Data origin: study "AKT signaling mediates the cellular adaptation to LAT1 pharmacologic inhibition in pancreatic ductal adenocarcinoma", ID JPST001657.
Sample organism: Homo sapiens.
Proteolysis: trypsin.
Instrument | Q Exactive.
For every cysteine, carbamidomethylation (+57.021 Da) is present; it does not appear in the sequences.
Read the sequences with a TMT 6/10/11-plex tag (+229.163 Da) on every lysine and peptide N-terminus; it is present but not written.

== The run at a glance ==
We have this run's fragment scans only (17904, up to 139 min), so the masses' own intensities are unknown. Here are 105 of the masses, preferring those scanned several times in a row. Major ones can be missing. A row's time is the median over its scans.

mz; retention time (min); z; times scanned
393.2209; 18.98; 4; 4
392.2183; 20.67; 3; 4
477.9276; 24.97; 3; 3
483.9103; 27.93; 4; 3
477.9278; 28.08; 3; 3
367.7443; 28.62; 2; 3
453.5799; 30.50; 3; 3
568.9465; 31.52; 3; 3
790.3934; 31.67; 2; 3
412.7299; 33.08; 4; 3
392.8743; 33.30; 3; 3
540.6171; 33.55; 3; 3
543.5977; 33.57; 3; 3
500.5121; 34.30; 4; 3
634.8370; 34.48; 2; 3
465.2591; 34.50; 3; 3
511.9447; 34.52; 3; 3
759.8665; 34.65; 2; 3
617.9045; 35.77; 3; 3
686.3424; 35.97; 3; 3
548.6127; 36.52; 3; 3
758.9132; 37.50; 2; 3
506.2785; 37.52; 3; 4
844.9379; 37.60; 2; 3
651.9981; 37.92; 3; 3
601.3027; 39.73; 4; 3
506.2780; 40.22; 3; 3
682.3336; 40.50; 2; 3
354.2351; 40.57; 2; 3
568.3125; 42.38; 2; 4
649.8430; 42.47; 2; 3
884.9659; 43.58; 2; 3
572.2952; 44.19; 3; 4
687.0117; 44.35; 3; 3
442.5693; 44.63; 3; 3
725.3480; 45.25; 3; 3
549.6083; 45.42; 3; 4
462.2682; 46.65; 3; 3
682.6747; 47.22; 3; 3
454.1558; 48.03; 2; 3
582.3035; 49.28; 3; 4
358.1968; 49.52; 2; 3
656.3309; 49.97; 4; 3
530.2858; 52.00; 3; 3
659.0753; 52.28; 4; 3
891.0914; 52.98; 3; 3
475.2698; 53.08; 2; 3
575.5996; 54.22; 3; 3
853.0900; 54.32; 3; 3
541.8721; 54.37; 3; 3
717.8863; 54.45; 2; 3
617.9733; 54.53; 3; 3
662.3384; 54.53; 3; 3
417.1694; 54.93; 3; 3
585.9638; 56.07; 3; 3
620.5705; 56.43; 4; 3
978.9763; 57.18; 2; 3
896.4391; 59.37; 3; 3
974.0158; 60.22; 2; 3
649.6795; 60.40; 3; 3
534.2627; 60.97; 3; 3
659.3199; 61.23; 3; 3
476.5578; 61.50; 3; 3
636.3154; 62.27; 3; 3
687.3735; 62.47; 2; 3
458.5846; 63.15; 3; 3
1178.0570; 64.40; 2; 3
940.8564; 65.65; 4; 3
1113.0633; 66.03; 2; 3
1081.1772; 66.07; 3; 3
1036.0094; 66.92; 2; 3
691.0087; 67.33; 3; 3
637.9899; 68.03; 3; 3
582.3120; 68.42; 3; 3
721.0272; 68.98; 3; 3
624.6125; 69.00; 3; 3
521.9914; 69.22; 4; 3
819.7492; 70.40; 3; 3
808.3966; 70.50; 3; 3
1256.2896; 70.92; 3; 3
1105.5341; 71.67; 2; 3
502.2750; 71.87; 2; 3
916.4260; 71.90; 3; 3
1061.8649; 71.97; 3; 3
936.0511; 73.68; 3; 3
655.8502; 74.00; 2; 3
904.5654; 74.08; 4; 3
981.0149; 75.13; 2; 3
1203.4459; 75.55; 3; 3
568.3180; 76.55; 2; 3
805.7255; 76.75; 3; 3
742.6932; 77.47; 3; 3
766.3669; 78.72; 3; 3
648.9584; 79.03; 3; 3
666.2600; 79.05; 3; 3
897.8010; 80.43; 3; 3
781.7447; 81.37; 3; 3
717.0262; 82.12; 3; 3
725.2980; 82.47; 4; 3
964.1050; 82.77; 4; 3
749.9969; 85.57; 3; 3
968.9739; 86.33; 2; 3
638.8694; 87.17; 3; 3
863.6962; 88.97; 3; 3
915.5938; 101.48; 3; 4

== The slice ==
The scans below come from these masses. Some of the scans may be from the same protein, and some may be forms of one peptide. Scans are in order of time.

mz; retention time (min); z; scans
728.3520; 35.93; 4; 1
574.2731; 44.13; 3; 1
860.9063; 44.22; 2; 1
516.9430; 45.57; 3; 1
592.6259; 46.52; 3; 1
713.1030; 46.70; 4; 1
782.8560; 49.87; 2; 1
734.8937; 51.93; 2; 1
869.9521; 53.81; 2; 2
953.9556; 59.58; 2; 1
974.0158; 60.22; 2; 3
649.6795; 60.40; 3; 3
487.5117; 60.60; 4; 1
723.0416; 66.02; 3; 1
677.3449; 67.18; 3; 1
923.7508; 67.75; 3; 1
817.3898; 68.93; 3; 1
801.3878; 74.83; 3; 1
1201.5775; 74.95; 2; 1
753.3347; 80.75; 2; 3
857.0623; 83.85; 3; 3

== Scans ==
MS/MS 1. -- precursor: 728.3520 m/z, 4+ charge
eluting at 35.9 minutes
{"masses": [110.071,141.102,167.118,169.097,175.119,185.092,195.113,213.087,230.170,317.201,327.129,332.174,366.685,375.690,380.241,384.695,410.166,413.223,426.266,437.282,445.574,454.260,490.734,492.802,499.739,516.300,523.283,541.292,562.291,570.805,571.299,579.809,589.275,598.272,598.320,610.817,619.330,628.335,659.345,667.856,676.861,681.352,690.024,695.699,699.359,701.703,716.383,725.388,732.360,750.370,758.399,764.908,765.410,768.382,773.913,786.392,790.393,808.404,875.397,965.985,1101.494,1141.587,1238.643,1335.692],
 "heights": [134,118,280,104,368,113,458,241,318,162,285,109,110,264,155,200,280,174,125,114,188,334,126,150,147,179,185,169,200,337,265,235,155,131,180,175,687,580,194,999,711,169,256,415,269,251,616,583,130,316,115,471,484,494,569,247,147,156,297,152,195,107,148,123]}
Rank 1: SHSGTS[Phospho]PDNTAPPPPPPRPQPSHSR
ID confidence: 0.70
Close rivals: SHSGTSPDNT[Phospho]APPPPPPRPQPSHSR [0.25]
Localization is not certain.
Identified fragments under the best match:
110.071 → immonium H
141.102 → int(AP-CO)
167.118 → int(PP-CO)
169.097 → int(AP)
175.119 → y(1)
185.092 → int(PS)
195.113 → int(PP)
213.087 → int(PD)
230.170 → tag ion
317.201 → b(1)
327.129 → int(PDN)
384.695 → b(6)-H3PO4++
426.266 → a(2)
454.260 → b(2)
490.734 → b(8)-H3PO4++
523.283 → b(3)-H2O
541.292 → b(3)
570.805 → y(10)-H2O++
571.299 → y(10)-NH3++
579.809 → y(10)++
619.330 → y(11)-H2O++
628.335 → y(11)++
667.856 → y(12)-H2O++
676.861 → y(12)++
681.352 → b(5)-H2O
699.359 → b(5)
716.383 → y(13)-H2O++
725.388 → y(13)++
764.908 → y(14)-H2O++
765.410 → y(14)-H2O++ 13C
768.382 → b(6)-H3PO4
773.913 → y(14)++
790.393 → y(7)-H2O
808.404 → y(7)
965.985 → y(18)-NH3++
1141.587 → y(10)-NH3
1238.643 → y(11)-NH3
1335.692 → y(12)-NH3

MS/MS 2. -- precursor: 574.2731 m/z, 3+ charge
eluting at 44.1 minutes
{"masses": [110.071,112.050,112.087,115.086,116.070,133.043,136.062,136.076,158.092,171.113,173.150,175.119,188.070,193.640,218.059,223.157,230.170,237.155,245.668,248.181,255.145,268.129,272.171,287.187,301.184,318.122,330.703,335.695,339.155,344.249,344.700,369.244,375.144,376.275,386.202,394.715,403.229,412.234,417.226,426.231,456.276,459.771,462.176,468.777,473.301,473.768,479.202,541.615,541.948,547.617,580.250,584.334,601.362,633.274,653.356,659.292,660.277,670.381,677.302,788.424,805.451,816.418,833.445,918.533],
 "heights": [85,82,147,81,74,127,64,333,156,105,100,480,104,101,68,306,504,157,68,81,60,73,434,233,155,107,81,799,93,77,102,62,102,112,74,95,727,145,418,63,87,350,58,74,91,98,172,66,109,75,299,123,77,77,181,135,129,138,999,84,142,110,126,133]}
Rank 1: RSQS[Phospho]YIPTSGCR
ID confidence: 0.99
Identified fragments:
112.087 → immonium R-NH3
133.043 → immonium C(cam)
136.076 → immonium Y
158.092 → y(1)-NH3
175.119 → y(1)
193.640 → b(1)++
218.059 → int(GC)
230.170 → tag ion
237.155 → b(2)++
301.184 → b(3)++
318.122 → y(2)-NH3
335.695 → b(4)-H3PO4++
339.155 → y(6)++
375.144 → y(3)-NH3
417.226 → b(5)-H3PO4++
456.276 → b(2)-NH3
462.176 → y(4)-NH3
473.301 → b(2)
473.768 → b(6)-H3PO4++
479.202 → y(4)
541.615 → parent-H3PO4+++
541.948 → parent-H3PO4+++ 13C
580.250 → y(5)
584.334 → b(3)-NH3
601.362 → b(3)
659.292 → y(6)-H2O
660.277 → y(6)-NH3
670.381 → b(4)-H3PO4
677.302 → y(6)
833.445 → b(5)-H3PO4

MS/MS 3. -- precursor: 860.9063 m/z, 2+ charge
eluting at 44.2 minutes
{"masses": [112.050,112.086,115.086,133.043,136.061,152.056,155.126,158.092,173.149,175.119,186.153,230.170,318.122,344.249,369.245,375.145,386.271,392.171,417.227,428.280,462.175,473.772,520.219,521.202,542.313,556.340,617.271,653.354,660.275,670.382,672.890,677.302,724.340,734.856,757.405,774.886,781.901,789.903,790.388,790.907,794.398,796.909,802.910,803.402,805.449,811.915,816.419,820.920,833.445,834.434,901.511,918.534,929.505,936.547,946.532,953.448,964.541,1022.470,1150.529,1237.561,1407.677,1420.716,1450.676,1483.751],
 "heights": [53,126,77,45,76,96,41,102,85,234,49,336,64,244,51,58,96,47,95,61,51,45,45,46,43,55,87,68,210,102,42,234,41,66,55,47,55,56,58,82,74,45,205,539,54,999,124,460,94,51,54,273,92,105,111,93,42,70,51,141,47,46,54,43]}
Rank 1: RSQS[Phospho]YIPTSGCR
ID confidence: 0.95
Identified fragments:
112.086 → immonium R-NH3
133.043 → immonium C(cam)
158.092 → y(1)-NH3
175.119 → y(1)
230.170 → tag ion
318.122 → y(2)-NH3
375.145 → y(3)-NH3
386.271 → b(1)
392.171 → y(3)
462.175 → y(4)-NH3
473.772 → b(6)-H3PO4++
660.275 → y(6)-NH3
670.382 → b(4)-H3PO4
677.302 → y(6)
790.388 → y(7)
811.915 → parent-H3PO4++
833.445 → b(5)-H3PO4
946.532 → b(6)-H3PO4
953.448 → y(8)
1022.470 → y(9)-H3PO4
1150.529 → y(10)-H3PO4
1237.561 → y(11)-H3PO4

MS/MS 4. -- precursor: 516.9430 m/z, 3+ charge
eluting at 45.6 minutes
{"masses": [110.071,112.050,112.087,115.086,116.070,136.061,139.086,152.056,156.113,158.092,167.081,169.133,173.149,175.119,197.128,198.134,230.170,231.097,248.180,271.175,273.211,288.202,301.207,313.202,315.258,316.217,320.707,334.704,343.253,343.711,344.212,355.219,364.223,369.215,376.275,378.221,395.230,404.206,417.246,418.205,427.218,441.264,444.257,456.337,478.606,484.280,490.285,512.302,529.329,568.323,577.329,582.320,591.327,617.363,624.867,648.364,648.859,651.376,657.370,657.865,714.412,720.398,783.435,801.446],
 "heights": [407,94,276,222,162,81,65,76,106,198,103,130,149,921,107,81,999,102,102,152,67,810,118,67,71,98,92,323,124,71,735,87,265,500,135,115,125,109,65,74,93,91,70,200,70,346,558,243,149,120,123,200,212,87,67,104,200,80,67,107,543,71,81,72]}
Rank 1: NPARS[Phospho]PVTEIR
ID confidence: 0.99
Identified fragments:
112.087 → immonium R-NH3
158.092 → y(1)-NH3
169.133 → int(PV-CO)
175.119 → y(1)
197.128 → int(PV)
230.170 → tag ion
231.097 → int(TE)
271.175 → y(2)-NH3
288.202 → y(2)
316.217 → a(1)
334.704 → b(4)++
344.212 → b(1)
369.215 → b(5)-H3PO4++
417.246 → y(3)
418.205 → b(5)++
427.218 → int(PVTE)
441.264 → b(2)
484.280 → parent-H3PO4+++
512.302 → b(3)
582.320 → b(9)-H3PO4++
617.363 → y(5)
651.376 → b(4)-NH3
714.412 → y(6)
783.435 → y(7)-H3PO4

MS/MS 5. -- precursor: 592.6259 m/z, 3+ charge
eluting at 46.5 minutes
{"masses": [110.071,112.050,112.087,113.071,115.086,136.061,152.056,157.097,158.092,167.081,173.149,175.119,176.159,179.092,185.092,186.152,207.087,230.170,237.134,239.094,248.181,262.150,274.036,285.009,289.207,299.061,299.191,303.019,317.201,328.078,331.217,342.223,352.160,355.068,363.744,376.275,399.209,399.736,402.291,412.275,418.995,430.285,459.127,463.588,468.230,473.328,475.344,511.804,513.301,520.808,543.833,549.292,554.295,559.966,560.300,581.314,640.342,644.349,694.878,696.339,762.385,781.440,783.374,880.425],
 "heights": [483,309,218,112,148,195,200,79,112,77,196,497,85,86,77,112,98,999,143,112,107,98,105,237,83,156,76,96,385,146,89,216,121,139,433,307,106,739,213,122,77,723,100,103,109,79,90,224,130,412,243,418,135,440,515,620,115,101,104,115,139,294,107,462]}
Rank 1: SIPRDPSDLS[Phospho]HSR
ID confidence: 0.99
Identified fragments:
110.071 → immonium H
112.087 → immonium R-NH3
157.097 → int(PS-CO)
158.092 → y(1)-NH3
167.081 → int(PS-H2O)
175.119 → y(1)
185.092 → int(PS)
230.170 → tag ion
262.150 → y(2)
289.207 → a(1)
317.201 → b(1)
342.223 → b(4)++
399.209 → y(3)
399.736 → b(5)++
402.291 → a(2)
412.275 → b(2)-H2O
430.285 → b(2)
468.230 → y(4)-H3PO4
549.292 → b(8)++
559.966 → parent-H3PO4+++
560.300 → parent-H3PO4+++ 13C
581.314 → y(5)-H3PO4
640.342 → b(10)-H3PO4++
696.339 → y(6)-H3PO4
781.440 → b(5)-NH3
783.374 → y(7)-H3PO4
880.425 → y(8)-H3PO4

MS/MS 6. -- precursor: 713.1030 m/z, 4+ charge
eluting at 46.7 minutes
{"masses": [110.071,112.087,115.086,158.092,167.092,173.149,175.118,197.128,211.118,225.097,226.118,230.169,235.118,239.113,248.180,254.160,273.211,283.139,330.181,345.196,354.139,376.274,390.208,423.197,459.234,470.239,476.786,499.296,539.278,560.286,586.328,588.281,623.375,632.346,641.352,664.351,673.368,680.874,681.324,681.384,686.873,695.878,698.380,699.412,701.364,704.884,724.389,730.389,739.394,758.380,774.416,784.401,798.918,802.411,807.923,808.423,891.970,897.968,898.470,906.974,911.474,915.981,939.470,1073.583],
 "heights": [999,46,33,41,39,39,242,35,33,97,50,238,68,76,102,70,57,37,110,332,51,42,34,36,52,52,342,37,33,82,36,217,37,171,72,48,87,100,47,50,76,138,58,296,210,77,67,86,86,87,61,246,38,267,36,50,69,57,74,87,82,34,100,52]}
Rank 1: N[Deamidated]GGELT[Phospho]HPTHSPGQSSPRPVISQR
ID confidence: 0.55
Identified fragments:
110.071 → immonium H
112.087 → immonium R-NH3
158.092 → y(1)-NH3
175.118 → y(1)
197.128 → int(PV)
211.118 → int(TH-CO)
225.097 → int(HS)
230.169 → tag ion
235.118 → int(HP)
239.113 → int(TH)
254.160 → int(PR)
283.139 → int(PGQ)
345.196 → b(1)
390.208 → y(3)
423.197 → int(PTHS)
459.234 → b(3)
476.786 → y(8)++
560.286 → b(9)-H3PO4++
588.281 → b(4)
673.368 → a(5)
695.878 → y(13)-H2O++
699.412 → y(6)
701.364 → b(5)
704.884 → y(13)++
739.394 → y(14)-H2O++
784.401 → b(6)-H3PO4
807.923 → y(15)-H2O++
808.423 → y(15)-NH3++
906.974 → y(17)-H2O++
915.981 → y(17)++

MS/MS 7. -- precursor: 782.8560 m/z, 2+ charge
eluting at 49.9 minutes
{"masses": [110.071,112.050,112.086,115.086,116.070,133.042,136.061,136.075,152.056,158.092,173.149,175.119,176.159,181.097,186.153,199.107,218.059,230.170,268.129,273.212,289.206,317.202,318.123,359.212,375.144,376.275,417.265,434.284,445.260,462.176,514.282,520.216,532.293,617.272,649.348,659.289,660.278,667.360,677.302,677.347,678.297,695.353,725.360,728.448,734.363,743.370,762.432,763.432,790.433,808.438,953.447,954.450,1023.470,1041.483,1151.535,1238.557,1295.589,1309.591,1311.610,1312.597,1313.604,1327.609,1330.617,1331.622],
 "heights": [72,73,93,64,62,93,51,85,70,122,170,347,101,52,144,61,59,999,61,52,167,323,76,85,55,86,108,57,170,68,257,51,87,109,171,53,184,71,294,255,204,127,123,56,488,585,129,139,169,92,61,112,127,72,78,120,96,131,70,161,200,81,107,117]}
Against scan 2, the neutral mass is about 156.10 Da lighter. The peaks in common include scan 2's y(1) and y(6). Moved by the same mass: that scan's b(2) to 317.202 (b(1) here), b(3) to 445.260 (b(2) here).
Rank 1: SQS[Phospho]YIPTSGCR
ID confidence: 0.98
Identified fragments:
112.086 → immonium R-NH3
133.042 → immonium C(cam)
136.075 → immonium Y
158.092 → y(1)-NH3
175.119 → y(1)
230.170 → tag ion
289.206 → a(1)
317.202 → b(1)
318.123 → y(2)-NH3
375.144 → y(3)-NH3
417.265 → a(2)
445.260 → b(2)
462.176 → y(4)-NH3
514.282 → b(3)-H3PO4
659.289 → y(6)-H2O
660.278 → y(6)-NH3
677.302 → y(6)
677.347 → b(4)-H3PO4
790.433 → b(5)-H3PO4
953.447 → y(8)

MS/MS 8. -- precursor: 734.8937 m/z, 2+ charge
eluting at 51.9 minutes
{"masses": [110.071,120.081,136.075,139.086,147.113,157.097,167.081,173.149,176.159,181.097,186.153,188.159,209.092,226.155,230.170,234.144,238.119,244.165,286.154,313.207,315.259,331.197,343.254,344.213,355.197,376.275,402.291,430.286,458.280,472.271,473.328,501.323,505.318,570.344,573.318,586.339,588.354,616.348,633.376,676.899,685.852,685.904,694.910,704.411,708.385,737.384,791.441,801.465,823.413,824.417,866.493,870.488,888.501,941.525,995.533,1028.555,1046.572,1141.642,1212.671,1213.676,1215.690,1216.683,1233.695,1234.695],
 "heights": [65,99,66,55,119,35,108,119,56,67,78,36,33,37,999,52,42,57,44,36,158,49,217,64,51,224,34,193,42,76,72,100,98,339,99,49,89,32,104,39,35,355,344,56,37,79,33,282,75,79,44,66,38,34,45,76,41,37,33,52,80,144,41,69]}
Rank 1: LSAS[Phospho]PAQEK
ID confidence: 0.99
Identified fragments:
230.170 → tag ion
315.259 → a(1)
343.254 → b(1)
376.275 → y(1)
402.291 → a(2)
430.286 → b(2)
473.328 → a(3)
501.323 → b(3)
505.318 → y(2)
570.344 → b(4)-H3PO4
616.348 → y(3)-NH3
633.376 → y(3)
685.904 → parent-H3PO4++
704.411 → y(4)
801.465 → y(5)
866.493 → b(7)-H3PO4
870.488 → y(6)-H3PO4
941.525 → y(7)-H3PO4
995.533 → b(8)-H3PO4
1028.555 → y(8)-H3PO4

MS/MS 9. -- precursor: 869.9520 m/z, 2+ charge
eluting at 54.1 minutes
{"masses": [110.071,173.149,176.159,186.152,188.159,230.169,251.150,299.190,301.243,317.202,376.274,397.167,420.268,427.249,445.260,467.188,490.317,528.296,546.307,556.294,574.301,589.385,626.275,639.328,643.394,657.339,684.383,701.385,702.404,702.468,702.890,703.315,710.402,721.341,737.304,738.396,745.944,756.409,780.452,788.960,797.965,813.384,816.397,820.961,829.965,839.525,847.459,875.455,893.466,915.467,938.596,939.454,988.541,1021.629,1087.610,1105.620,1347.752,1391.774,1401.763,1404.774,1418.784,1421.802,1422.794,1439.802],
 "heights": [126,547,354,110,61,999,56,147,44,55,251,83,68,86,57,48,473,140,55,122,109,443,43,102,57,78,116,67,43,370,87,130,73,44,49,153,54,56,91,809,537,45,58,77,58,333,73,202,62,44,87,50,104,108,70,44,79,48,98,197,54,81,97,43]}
Rank 1: S[Phospho]QEM[Oxidation]VHLVNK
ID confidence: 0.99
Identified fragments:
110.071 → immonium H
230.169 → tag ion
376.274 → y(1)
397.167 → b(1)
420.268 → y(5)++
427.249 → b(2)-H3PO4
490.317 → y(2)
556.294 → b(3)-H3PO4
589.385 → y(3)
626.275 → a(3)
702.468 → y(4)
737.304 → b(4)-CH4SO
820.961 → parent-H3PO4++
839.525 → y(5)
938.596 → y(6)
939.454 → b(6)-H3PO4
1021.629 → y(7)-CH4SO

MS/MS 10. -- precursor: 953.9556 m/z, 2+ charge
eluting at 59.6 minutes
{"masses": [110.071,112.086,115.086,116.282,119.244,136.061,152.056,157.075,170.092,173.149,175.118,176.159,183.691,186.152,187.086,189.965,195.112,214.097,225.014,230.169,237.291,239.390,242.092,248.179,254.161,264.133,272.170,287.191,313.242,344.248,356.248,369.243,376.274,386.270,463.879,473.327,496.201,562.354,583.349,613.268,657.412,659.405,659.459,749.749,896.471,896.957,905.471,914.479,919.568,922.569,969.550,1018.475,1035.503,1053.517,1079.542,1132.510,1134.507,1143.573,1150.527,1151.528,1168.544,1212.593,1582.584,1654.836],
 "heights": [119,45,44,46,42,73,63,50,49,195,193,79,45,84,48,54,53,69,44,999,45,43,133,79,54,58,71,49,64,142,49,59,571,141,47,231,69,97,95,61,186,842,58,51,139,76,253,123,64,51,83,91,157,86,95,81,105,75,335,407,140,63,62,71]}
Rank 1: RQS[Phospho]SSYDDPWK
ID confidence: 0.45
Close rivals: RQSS[Phospho]SYDDPWK [0.30]; RQSSS[Phospho]YDDPWK [0.25]
Localization is not certain.
Identified fragments under the best match:
112.086 → immonium R-NH3
230.169 → tag ion
376.274 → y(1)
386.270 → b(1)
562.354 → y(2)
583.349 → b(3)-H3PO4
659.405 → y(3)
1035.503 → b(7)-H3PO4
1150.527 → b(8)-H3PO4
1151.528 → b(8)-H3PO4 13C

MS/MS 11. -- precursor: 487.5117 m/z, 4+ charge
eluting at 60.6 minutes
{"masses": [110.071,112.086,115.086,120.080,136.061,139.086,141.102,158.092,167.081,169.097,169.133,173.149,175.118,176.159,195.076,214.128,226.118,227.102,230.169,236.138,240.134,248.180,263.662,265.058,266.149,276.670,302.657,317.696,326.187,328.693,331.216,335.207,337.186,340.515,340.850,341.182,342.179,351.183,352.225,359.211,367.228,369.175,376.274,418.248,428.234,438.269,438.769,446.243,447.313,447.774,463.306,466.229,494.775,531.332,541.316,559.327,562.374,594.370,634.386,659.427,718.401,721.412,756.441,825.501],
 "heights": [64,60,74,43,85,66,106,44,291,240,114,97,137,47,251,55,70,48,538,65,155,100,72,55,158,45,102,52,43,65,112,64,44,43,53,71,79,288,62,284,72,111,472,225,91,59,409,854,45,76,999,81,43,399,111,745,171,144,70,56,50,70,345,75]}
Rank 1: ESLPPAAEPS[Phospho]PVSK
ID confidence: 0.99
Identified fragments:
141.102 → int(PA-CO)
169.097 → int(PA)
227.102 → int(EP)
230.169 → tag ion
240.134 → int(PAA)
265.058 → int(PS[Phospho])
266.149 → int(PPA)
331.216 → a(1)
337.186 → int(PPAA)
359.211 → b(1)
369.175 → int(PAAE)
376.274 → y(1)
418.248 → a(2)
428.234 → b(2)-H2O
446.243 → b(2)
463.306 → y(2)
466.229 → int(PPAAE)
531.332 → a(3)
541.316 → b(3)-H2O
559.327 → b(3)
562.374 → y(3)
659.427 → y(4)
825.501 → y(6)-H3PO4

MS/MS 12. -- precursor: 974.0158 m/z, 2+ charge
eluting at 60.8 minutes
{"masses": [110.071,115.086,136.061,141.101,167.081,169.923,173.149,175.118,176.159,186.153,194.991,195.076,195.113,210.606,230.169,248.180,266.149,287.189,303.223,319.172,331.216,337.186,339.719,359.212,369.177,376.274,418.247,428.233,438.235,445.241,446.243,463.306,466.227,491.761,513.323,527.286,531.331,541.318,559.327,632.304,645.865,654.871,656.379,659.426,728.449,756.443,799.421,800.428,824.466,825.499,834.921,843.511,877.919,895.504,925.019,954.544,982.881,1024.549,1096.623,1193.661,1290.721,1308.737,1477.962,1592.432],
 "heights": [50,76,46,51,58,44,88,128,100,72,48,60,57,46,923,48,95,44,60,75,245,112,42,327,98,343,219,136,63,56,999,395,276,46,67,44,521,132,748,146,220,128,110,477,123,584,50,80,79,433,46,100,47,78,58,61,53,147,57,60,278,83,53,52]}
The same neutral mass as scan 11, at another charge and at about the same time. Shared peaks include that scan's b(1), b(2), b(3), y(1), y(2) and y(4).
Rank 1: ESLPPAAEPS[Phospho]PVSK
ID confidence: 0.99
Identified fragments:
195.113 → int(PP)
230.169 → tag ion
266.149 → int(PPA)
331.216 → a(1)
337.186 → int(PPAA)
359.212 → b(1)
369.177 → int(PAAE)
376.274 → y(1)
418.247 → a(2)
428.233 → b(2)-H2O
446.243 → b(2)
463.306 → y(2)
466.227 → int(PPAAE)
531.331 → a(3)
541.318 → b(3)-H2O
559.327 → b(3)
645.865 → y(11)-H3PO4++
656.379 → b(4)
659.426 → y(4)
728.449 → y(5)-H3PO4
824.466 → b(6)
825.499 → y(6)-H3PO4
895.504 → b(7)
925.019 → parent-H3PO4++
954.544 → y(7)-H3PO4
1024.549 → b(8)
1096.623 → y(9)-H3PO4
1193.661 → y(10)-H3PO4
1290.721 → y(11)-H3PO4

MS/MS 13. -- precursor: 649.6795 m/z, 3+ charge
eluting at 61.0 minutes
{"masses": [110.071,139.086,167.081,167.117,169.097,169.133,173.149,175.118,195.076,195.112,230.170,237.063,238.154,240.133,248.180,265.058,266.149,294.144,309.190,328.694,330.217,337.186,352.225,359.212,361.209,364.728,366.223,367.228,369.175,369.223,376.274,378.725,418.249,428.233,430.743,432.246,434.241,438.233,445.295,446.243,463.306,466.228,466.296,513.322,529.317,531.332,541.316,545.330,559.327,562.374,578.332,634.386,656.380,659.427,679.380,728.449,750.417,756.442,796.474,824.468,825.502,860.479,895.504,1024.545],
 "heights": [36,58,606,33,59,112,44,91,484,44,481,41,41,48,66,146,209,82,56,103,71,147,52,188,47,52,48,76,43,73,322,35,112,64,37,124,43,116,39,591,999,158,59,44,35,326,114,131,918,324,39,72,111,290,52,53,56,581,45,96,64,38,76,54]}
Same neutral mass as scan 12, at another charge and at about the same time. Shared peaks include scan 12's b(3), b(4), b(6), b(7), b(8), y(1), y(2) and y(4).
Rank 1: ESLPPAAEPS[Phospho]PVSK
ID confidence: 0.99
Identified fragments:
167.117 → int(PP-CO)
169.097 → int(PA)
195.112 → int(PP)
230.170 → tag ion
237.063 → int(PS[Phospho]-CO)
240.133 → int(PAA)
265.058 → int(PS[Phospho])
266.149 → int(PPA)
330.217 → y(4)++
337.186 → int(PPAA)
359.212 → b(1)
364.728 → y(5)-H3PO4++
369.175 → int(PAAE)
376.274 → y(1)
418.249 → a(2)
428.233 → b(2)-H2O
445.295 → y(2)-H2O
446.243 → b(2)
463.306 → y(2)
466.228 → int(PPAAE)
531.332 → a(3)
541.316 → b(3)-H2O
559.327 → b(3)
562.374 → y(3)
656.380 → b(4)
659.427 → y(4)
728.449 → y(5)-H3PO4
796.474 → a(6)
824.468 → b(6)
825.502 → y(6)-H3PO4
895.504 → b(7)
1024.545 → b(8)

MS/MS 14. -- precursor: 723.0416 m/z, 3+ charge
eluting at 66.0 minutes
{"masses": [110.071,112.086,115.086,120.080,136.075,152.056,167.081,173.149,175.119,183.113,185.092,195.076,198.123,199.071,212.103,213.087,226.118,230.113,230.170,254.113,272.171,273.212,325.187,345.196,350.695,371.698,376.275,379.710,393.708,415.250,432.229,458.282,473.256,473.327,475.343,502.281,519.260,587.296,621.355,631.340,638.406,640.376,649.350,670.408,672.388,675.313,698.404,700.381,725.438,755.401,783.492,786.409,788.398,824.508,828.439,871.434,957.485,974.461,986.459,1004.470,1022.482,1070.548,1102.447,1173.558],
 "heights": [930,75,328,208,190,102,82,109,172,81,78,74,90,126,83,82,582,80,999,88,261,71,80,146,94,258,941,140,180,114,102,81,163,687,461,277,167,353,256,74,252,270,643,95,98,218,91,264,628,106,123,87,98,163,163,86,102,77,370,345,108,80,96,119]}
Rank 1: NENLQESEILS[Phospho]QPK
ID confidence: 0.99
Identified fragments:
230.170 → tag ion
376.275 → y(1)
432.229 → y(5)-H2O++
473.256 → b(2)
473.327 → y(2)
587.296 → b(3)
621.355 → y(9)-H3PO4++
670.408 → y(4)-H3PO4
672.388 → a(4)
700.381 → b(4)
783.492 → y(5)-H3PO4
828.439 → b(5)
957.485 → b(6)
1173.558 → b(8)

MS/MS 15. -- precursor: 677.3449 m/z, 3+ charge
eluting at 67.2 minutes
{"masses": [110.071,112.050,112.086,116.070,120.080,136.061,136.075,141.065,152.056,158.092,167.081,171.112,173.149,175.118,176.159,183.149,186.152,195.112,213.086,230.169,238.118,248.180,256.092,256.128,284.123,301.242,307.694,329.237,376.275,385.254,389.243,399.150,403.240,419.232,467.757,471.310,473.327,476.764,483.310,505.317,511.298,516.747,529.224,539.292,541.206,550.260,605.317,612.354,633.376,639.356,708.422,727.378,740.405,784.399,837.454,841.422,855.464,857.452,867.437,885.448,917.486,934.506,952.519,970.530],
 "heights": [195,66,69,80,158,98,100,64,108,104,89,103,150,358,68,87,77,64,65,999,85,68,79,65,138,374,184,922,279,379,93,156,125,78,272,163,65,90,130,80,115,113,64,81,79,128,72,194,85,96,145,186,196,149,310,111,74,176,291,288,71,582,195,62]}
Rank 1: VPGEDGTLPPTQGS[Phospho]PLR
ID confidence: 0.99
Identified fragments:
112.086 → immonium R-NH3
158.092 → y(1)-NH3
175.118 → y(1)
195.112 → int(PP)
230.169 → tag ion
284.123 → int(PGE)
301.242 → a(1)
329.237 → b(1)
385.254 → y(3)
399.150 → int(PGED)
419.232 → y(8)-H3PO4++
467.757 → y(9)-H3PO4++
483.310 → b(3)
511.298 → y(5)-H3PO4
516.747 → y(9)++
612.354 → b(4)
639.356 → y(6)-H3PO4
727.378 → b(5)
740.405 → y(7)-H3PO4
784.399 → b(6)
837.454 → y(8)-H3PO4
857.452 → a(7)
867.437 → b(7)-H2O
885.448 → b(7)
934.506 → y(9)-H3PO4

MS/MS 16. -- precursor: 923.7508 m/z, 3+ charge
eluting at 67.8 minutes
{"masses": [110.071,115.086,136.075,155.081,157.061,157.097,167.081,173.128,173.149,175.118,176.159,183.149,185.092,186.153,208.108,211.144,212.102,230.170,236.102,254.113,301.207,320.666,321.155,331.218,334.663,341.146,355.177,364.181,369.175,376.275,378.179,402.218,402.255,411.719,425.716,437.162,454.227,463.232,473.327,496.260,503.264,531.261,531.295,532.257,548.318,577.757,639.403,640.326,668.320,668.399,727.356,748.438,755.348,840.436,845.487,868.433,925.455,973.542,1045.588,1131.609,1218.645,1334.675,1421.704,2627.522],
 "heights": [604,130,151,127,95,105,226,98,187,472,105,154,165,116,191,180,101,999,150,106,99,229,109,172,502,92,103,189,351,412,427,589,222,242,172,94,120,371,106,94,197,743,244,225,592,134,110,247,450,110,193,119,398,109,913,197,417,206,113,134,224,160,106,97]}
Rank 1: GDEHSLGCS[Phospho]PSNSSAQPSLPLYR selected as M+1
ID confidence: 0.65
Close rivals: GDEHSLGCS[Phospho]PSN[Deamidated]SSAQPSLPLYR [0.30]
Deamidation and a 13C precursor both add about 1 Da.
Identified fragments under the best match:
110.071 → immonium H
136.075 → immonium Y
157.097 → int(PS-CO)
167.081 → int(PS-H2O)
175.118 → y(1)
183.149 → int(LP-CO)
185.092 → int(PS)
211.144 → int(LP)
230.170 → tag ion
321.155 → y(2)-NH3
334.663 → b(4)++
369.175 → b(5)-H2O++
378.179 → b(5)++
402.218 → b(2)
425.716 → b(6)-H2O++
454.227 → b(7)-H2O++
463.232 → b(7)++
503.264 → a(3)
531.261 → b(3)
531.295 → y(4)-NH3
548.318 → y(4)
577.757 → b(9)-H3PO4++
640.326 → a(4)
668.320 → b(4)
727.356 → a(5)
748.438 → y(6)
755.348 → b(5)
840.436 → a(6)
845.487 → y(7)
868.433 → b(6)
925.455 → b(7)
973.542 → y(8)
1131.609 → y(10)
1218.645 → y(11)

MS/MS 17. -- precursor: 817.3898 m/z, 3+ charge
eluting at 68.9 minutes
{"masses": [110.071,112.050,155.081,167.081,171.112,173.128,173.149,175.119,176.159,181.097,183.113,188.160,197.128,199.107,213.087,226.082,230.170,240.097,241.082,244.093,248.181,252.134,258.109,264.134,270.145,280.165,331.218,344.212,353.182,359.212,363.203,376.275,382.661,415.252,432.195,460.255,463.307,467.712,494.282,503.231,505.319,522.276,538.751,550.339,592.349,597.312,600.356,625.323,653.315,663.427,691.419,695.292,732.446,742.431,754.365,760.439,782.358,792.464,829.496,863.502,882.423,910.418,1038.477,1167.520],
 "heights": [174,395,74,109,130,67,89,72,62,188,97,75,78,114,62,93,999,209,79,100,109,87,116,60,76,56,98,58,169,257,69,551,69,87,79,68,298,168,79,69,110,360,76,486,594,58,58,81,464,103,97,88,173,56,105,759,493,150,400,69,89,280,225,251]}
Rank 1: EYMEQQEINEPS[Phospho]LSSK
ID confidence: 0.99
Identified fragments:
226.082 → int(NE-H2O)
230.170 → tag ion
240.097 → int(EQ-H2O)
244.093 → int(NE)
258.109 → int(EQ)
331.218 → a(1)
359.212 → b(1)
376.275 → y(1)
415.252 → y(6)-H3PO4++
463.307 → y(2)
494.282 → a(2)
522.276 → b(2)
550.339 → y(3)
625.323 → a(3)
653.315 → b(3)
663.427 → y(4)
732.446 → y(5)-H3PO4
754.365 → a(4)
782.358 → b(4)
829.496 → y(6)-H3PO4
882.423 → a(5)
910.418 → b(5)
1038.477 → b(6)
1167.520 → b(7)

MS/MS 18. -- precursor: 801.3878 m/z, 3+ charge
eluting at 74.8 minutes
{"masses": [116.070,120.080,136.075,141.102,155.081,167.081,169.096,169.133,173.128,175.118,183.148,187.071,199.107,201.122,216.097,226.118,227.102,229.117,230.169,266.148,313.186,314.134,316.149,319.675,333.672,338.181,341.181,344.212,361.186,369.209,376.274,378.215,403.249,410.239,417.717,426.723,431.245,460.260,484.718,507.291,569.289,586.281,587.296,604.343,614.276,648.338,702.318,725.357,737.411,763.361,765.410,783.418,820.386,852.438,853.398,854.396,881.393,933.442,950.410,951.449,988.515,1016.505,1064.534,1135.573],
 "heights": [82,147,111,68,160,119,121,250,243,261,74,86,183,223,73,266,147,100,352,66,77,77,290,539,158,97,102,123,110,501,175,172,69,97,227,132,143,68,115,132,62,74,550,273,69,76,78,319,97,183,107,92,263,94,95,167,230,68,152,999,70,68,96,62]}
Rank 1: NSSS[Phospho]PVSLDAALPESSNVYR
ID confidence: 0.70
Close rivals: NSS[Phospho]SPVSLDAALPESSNVYR [0.30]
Localization is not certain.
Identified fragments under the best match:
136.075 → immonium Y
175.118 → y(1)
230.169 → tag ion
314.134 → int(PES)
316.149 → int(SLD)
338.181 → y(2)
344.212 → b(1)
403.249 → a(2)
431.245 → b(2)
587.296 → b(4)-H3PO4
614.276 → int(PESSNV)
725.357 → y(6)
783.418 → b(6)-H3PO4
853.398 → a(6)
854.396 → y(7)
881.393 → b(6)
933.442 → y(8)-H2O
950.410 → b(7)-H2O
951.449 → y(8)
1064.534 → y(9)
1135.573 → y(10)

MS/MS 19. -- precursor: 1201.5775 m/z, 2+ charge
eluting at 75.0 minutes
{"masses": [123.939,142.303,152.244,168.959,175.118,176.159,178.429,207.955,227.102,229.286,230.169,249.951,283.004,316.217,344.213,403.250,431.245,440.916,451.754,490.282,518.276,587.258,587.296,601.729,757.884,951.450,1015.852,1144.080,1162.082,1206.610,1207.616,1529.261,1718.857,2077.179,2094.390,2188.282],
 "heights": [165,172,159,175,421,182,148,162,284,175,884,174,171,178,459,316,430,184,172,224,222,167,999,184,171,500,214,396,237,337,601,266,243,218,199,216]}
Rank 1: NSSS[Phospho]PVSLDAALPESSNVYR
ID confidence: 0.85
Identified fragments:
175.118 → y(1)
230.169 → tag ion
316.217 → a(1)
344.213 → b(1)
403.250 → a(2)
431.245 → b(2)
490.282 → a(3)
518.276 → b(3)
587.296 → b(4)-H3PO4
951.450 → y(8)
1206.610 → y(11)

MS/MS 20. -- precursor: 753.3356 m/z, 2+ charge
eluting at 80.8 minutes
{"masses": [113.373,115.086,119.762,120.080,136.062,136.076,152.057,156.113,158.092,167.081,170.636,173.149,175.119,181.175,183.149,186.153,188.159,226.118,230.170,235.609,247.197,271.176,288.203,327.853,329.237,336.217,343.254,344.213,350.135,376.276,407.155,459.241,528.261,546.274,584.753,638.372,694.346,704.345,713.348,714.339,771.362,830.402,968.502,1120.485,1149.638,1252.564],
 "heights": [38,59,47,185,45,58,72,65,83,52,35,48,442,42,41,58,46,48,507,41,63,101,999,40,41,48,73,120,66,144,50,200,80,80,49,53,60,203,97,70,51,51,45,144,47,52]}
Rank 1: NDS[Phospho]WGSFDLR
ID confidence: 0.95
Identified fragments:
120.080 → immonium F
158.092 → y(1)-NH3
175.119 → y(1)
230.170 → tag ion
271.176 → y(2)-NH3
288.203 → y(2)
344.213 → b(1)
350.135 → int(SFD)
407.155 → int(GSFD)
459.241 → b(2)
528.261 → b(3)-H3PO4
694.346 → y(6)
704.345 → parent-H3PO4++
714.339 → b(4)-H3PO4
771.362 → b(5)-H3PO4
1120.485 → b(8)-H3PO4

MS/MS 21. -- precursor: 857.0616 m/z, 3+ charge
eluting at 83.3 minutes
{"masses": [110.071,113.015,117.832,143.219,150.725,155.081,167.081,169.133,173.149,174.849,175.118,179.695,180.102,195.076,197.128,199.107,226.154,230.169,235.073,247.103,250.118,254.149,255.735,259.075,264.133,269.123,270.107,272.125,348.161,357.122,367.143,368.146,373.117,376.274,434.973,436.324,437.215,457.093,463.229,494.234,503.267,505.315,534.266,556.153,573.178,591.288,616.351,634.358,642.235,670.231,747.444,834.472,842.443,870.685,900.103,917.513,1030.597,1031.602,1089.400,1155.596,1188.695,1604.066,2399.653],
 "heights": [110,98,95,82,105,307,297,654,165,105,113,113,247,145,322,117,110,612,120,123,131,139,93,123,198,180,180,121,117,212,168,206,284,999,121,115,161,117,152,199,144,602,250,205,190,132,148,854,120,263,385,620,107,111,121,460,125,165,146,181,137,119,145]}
Rank 1: no reliable match

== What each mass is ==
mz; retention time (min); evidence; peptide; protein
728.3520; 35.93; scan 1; SHSGTS[Phospho]PDNTAPPPPPPRPQPSHSR (site uncertain); REPS1
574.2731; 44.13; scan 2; RSQS[Phospho]YIPTSGCR; PLEKHA2
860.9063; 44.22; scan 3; RSQS[Phospho]YIPTSGCR; PLEKHA2
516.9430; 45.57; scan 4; NPARS[Phospho]PVTEIR; PALB2
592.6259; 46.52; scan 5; SIPRDPSDLS[Phospho]HSR; EEPD1
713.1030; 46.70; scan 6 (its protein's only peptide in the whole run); N[Deamidated]GGELT[Phospho]HPTHSPGQSSPRPVISQR (uncertain); USP42, if the peptide is right (rests on one peptide)
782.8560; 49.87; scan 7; SQS[Phospho]YIPTSGCR; PLEKHA2
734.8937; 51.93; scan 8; LSAS[Phospho]PAQEK; ICE1
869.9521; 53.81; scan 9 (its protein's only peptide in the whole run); S[Phospho]QEM[Oxidation]VHLVNK; CD44 (rests on one peptide)
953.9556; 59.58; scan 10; RQS[Phospho]SSYDDPWK (site uncertain); REPS1
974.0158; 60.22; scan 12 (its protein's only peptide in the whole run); ESLPPAAEPS[Phospho]PVSK; PAK1IP1 (rests on one peptide)
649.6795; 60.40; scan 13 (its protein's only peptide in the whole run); ESLPPAAEPS[Phospho]PVSK; PAK1IP1 (rests on one peptide)
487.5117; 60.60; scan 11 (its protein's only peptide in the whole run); ESLPPAAEPS[Phospho]PVSK; PAK1IP1 (rests on one peptide)
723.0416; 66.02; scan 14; NENLQESEILS[Phospho]QPK; PALB2
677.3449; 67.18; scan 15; VPGEDGTLPPTQGS[Phospho]PLR; ICE1
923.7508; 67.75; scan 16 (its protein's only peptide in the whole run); GDEHSLGCS[Phospho]PSNSSAQPSLPLYR selected as M+1 (uncertain); USP54 (rests on one peptide)
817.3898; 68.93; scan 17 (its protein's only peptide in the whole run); EYMEQQEINEPS[Phospho]LSSK; MARVELD2 (rests on one peptide)
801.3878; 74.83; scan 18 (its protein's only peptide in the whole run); NSSS[Phospho]PVSLDAALPESSNVYR (site uncertain); USP54 (rests on one peptide)
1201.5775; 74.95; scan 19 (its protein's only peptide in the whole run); NSSS[Phospho]PVSLDAALPESSNVYR; USP54 (rests on one peptide)
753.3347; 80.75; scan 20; NDS[Phospho]WGSFDLR; NUFIP2
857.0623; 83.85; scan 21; unassigned; -

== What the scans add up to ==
- Scans 1 and 10: 2 peptides of RalBP1-associated Eps domain-containing protein 1 (REPS1, Q96D71). These scans cover residues 270-280 and 535-559 of its 796 residues.
- Scans 2, 3 and 7: 2 peptides of Pleckstrin homology domain-containing family A member 2 (PLEKHA2, Q9HB19). These scans cover residues 181-192 of its 425 residues.
- Scans 4 and 14: 2 peptides of Partner and localizer of BRCA2 (PALB2, Q86YC2). These scans cover residues 186-196 and 366-379 of its 1186 residues.
- Scans 8 and 15: 2 peptides of Little elongation complex subunit 1 (ICE1, Q9Y2F5). These scans cover residues 242-258 and 513-521 of its 2266 residues.
- Scans 16, 18 and 19: 2 peptides of Ubiquitin carboxyl-terminal hydrolase 54 (USP54, Q70EL1). These scans cover residues 668-687 and 1048-1070 of its 1684 residues.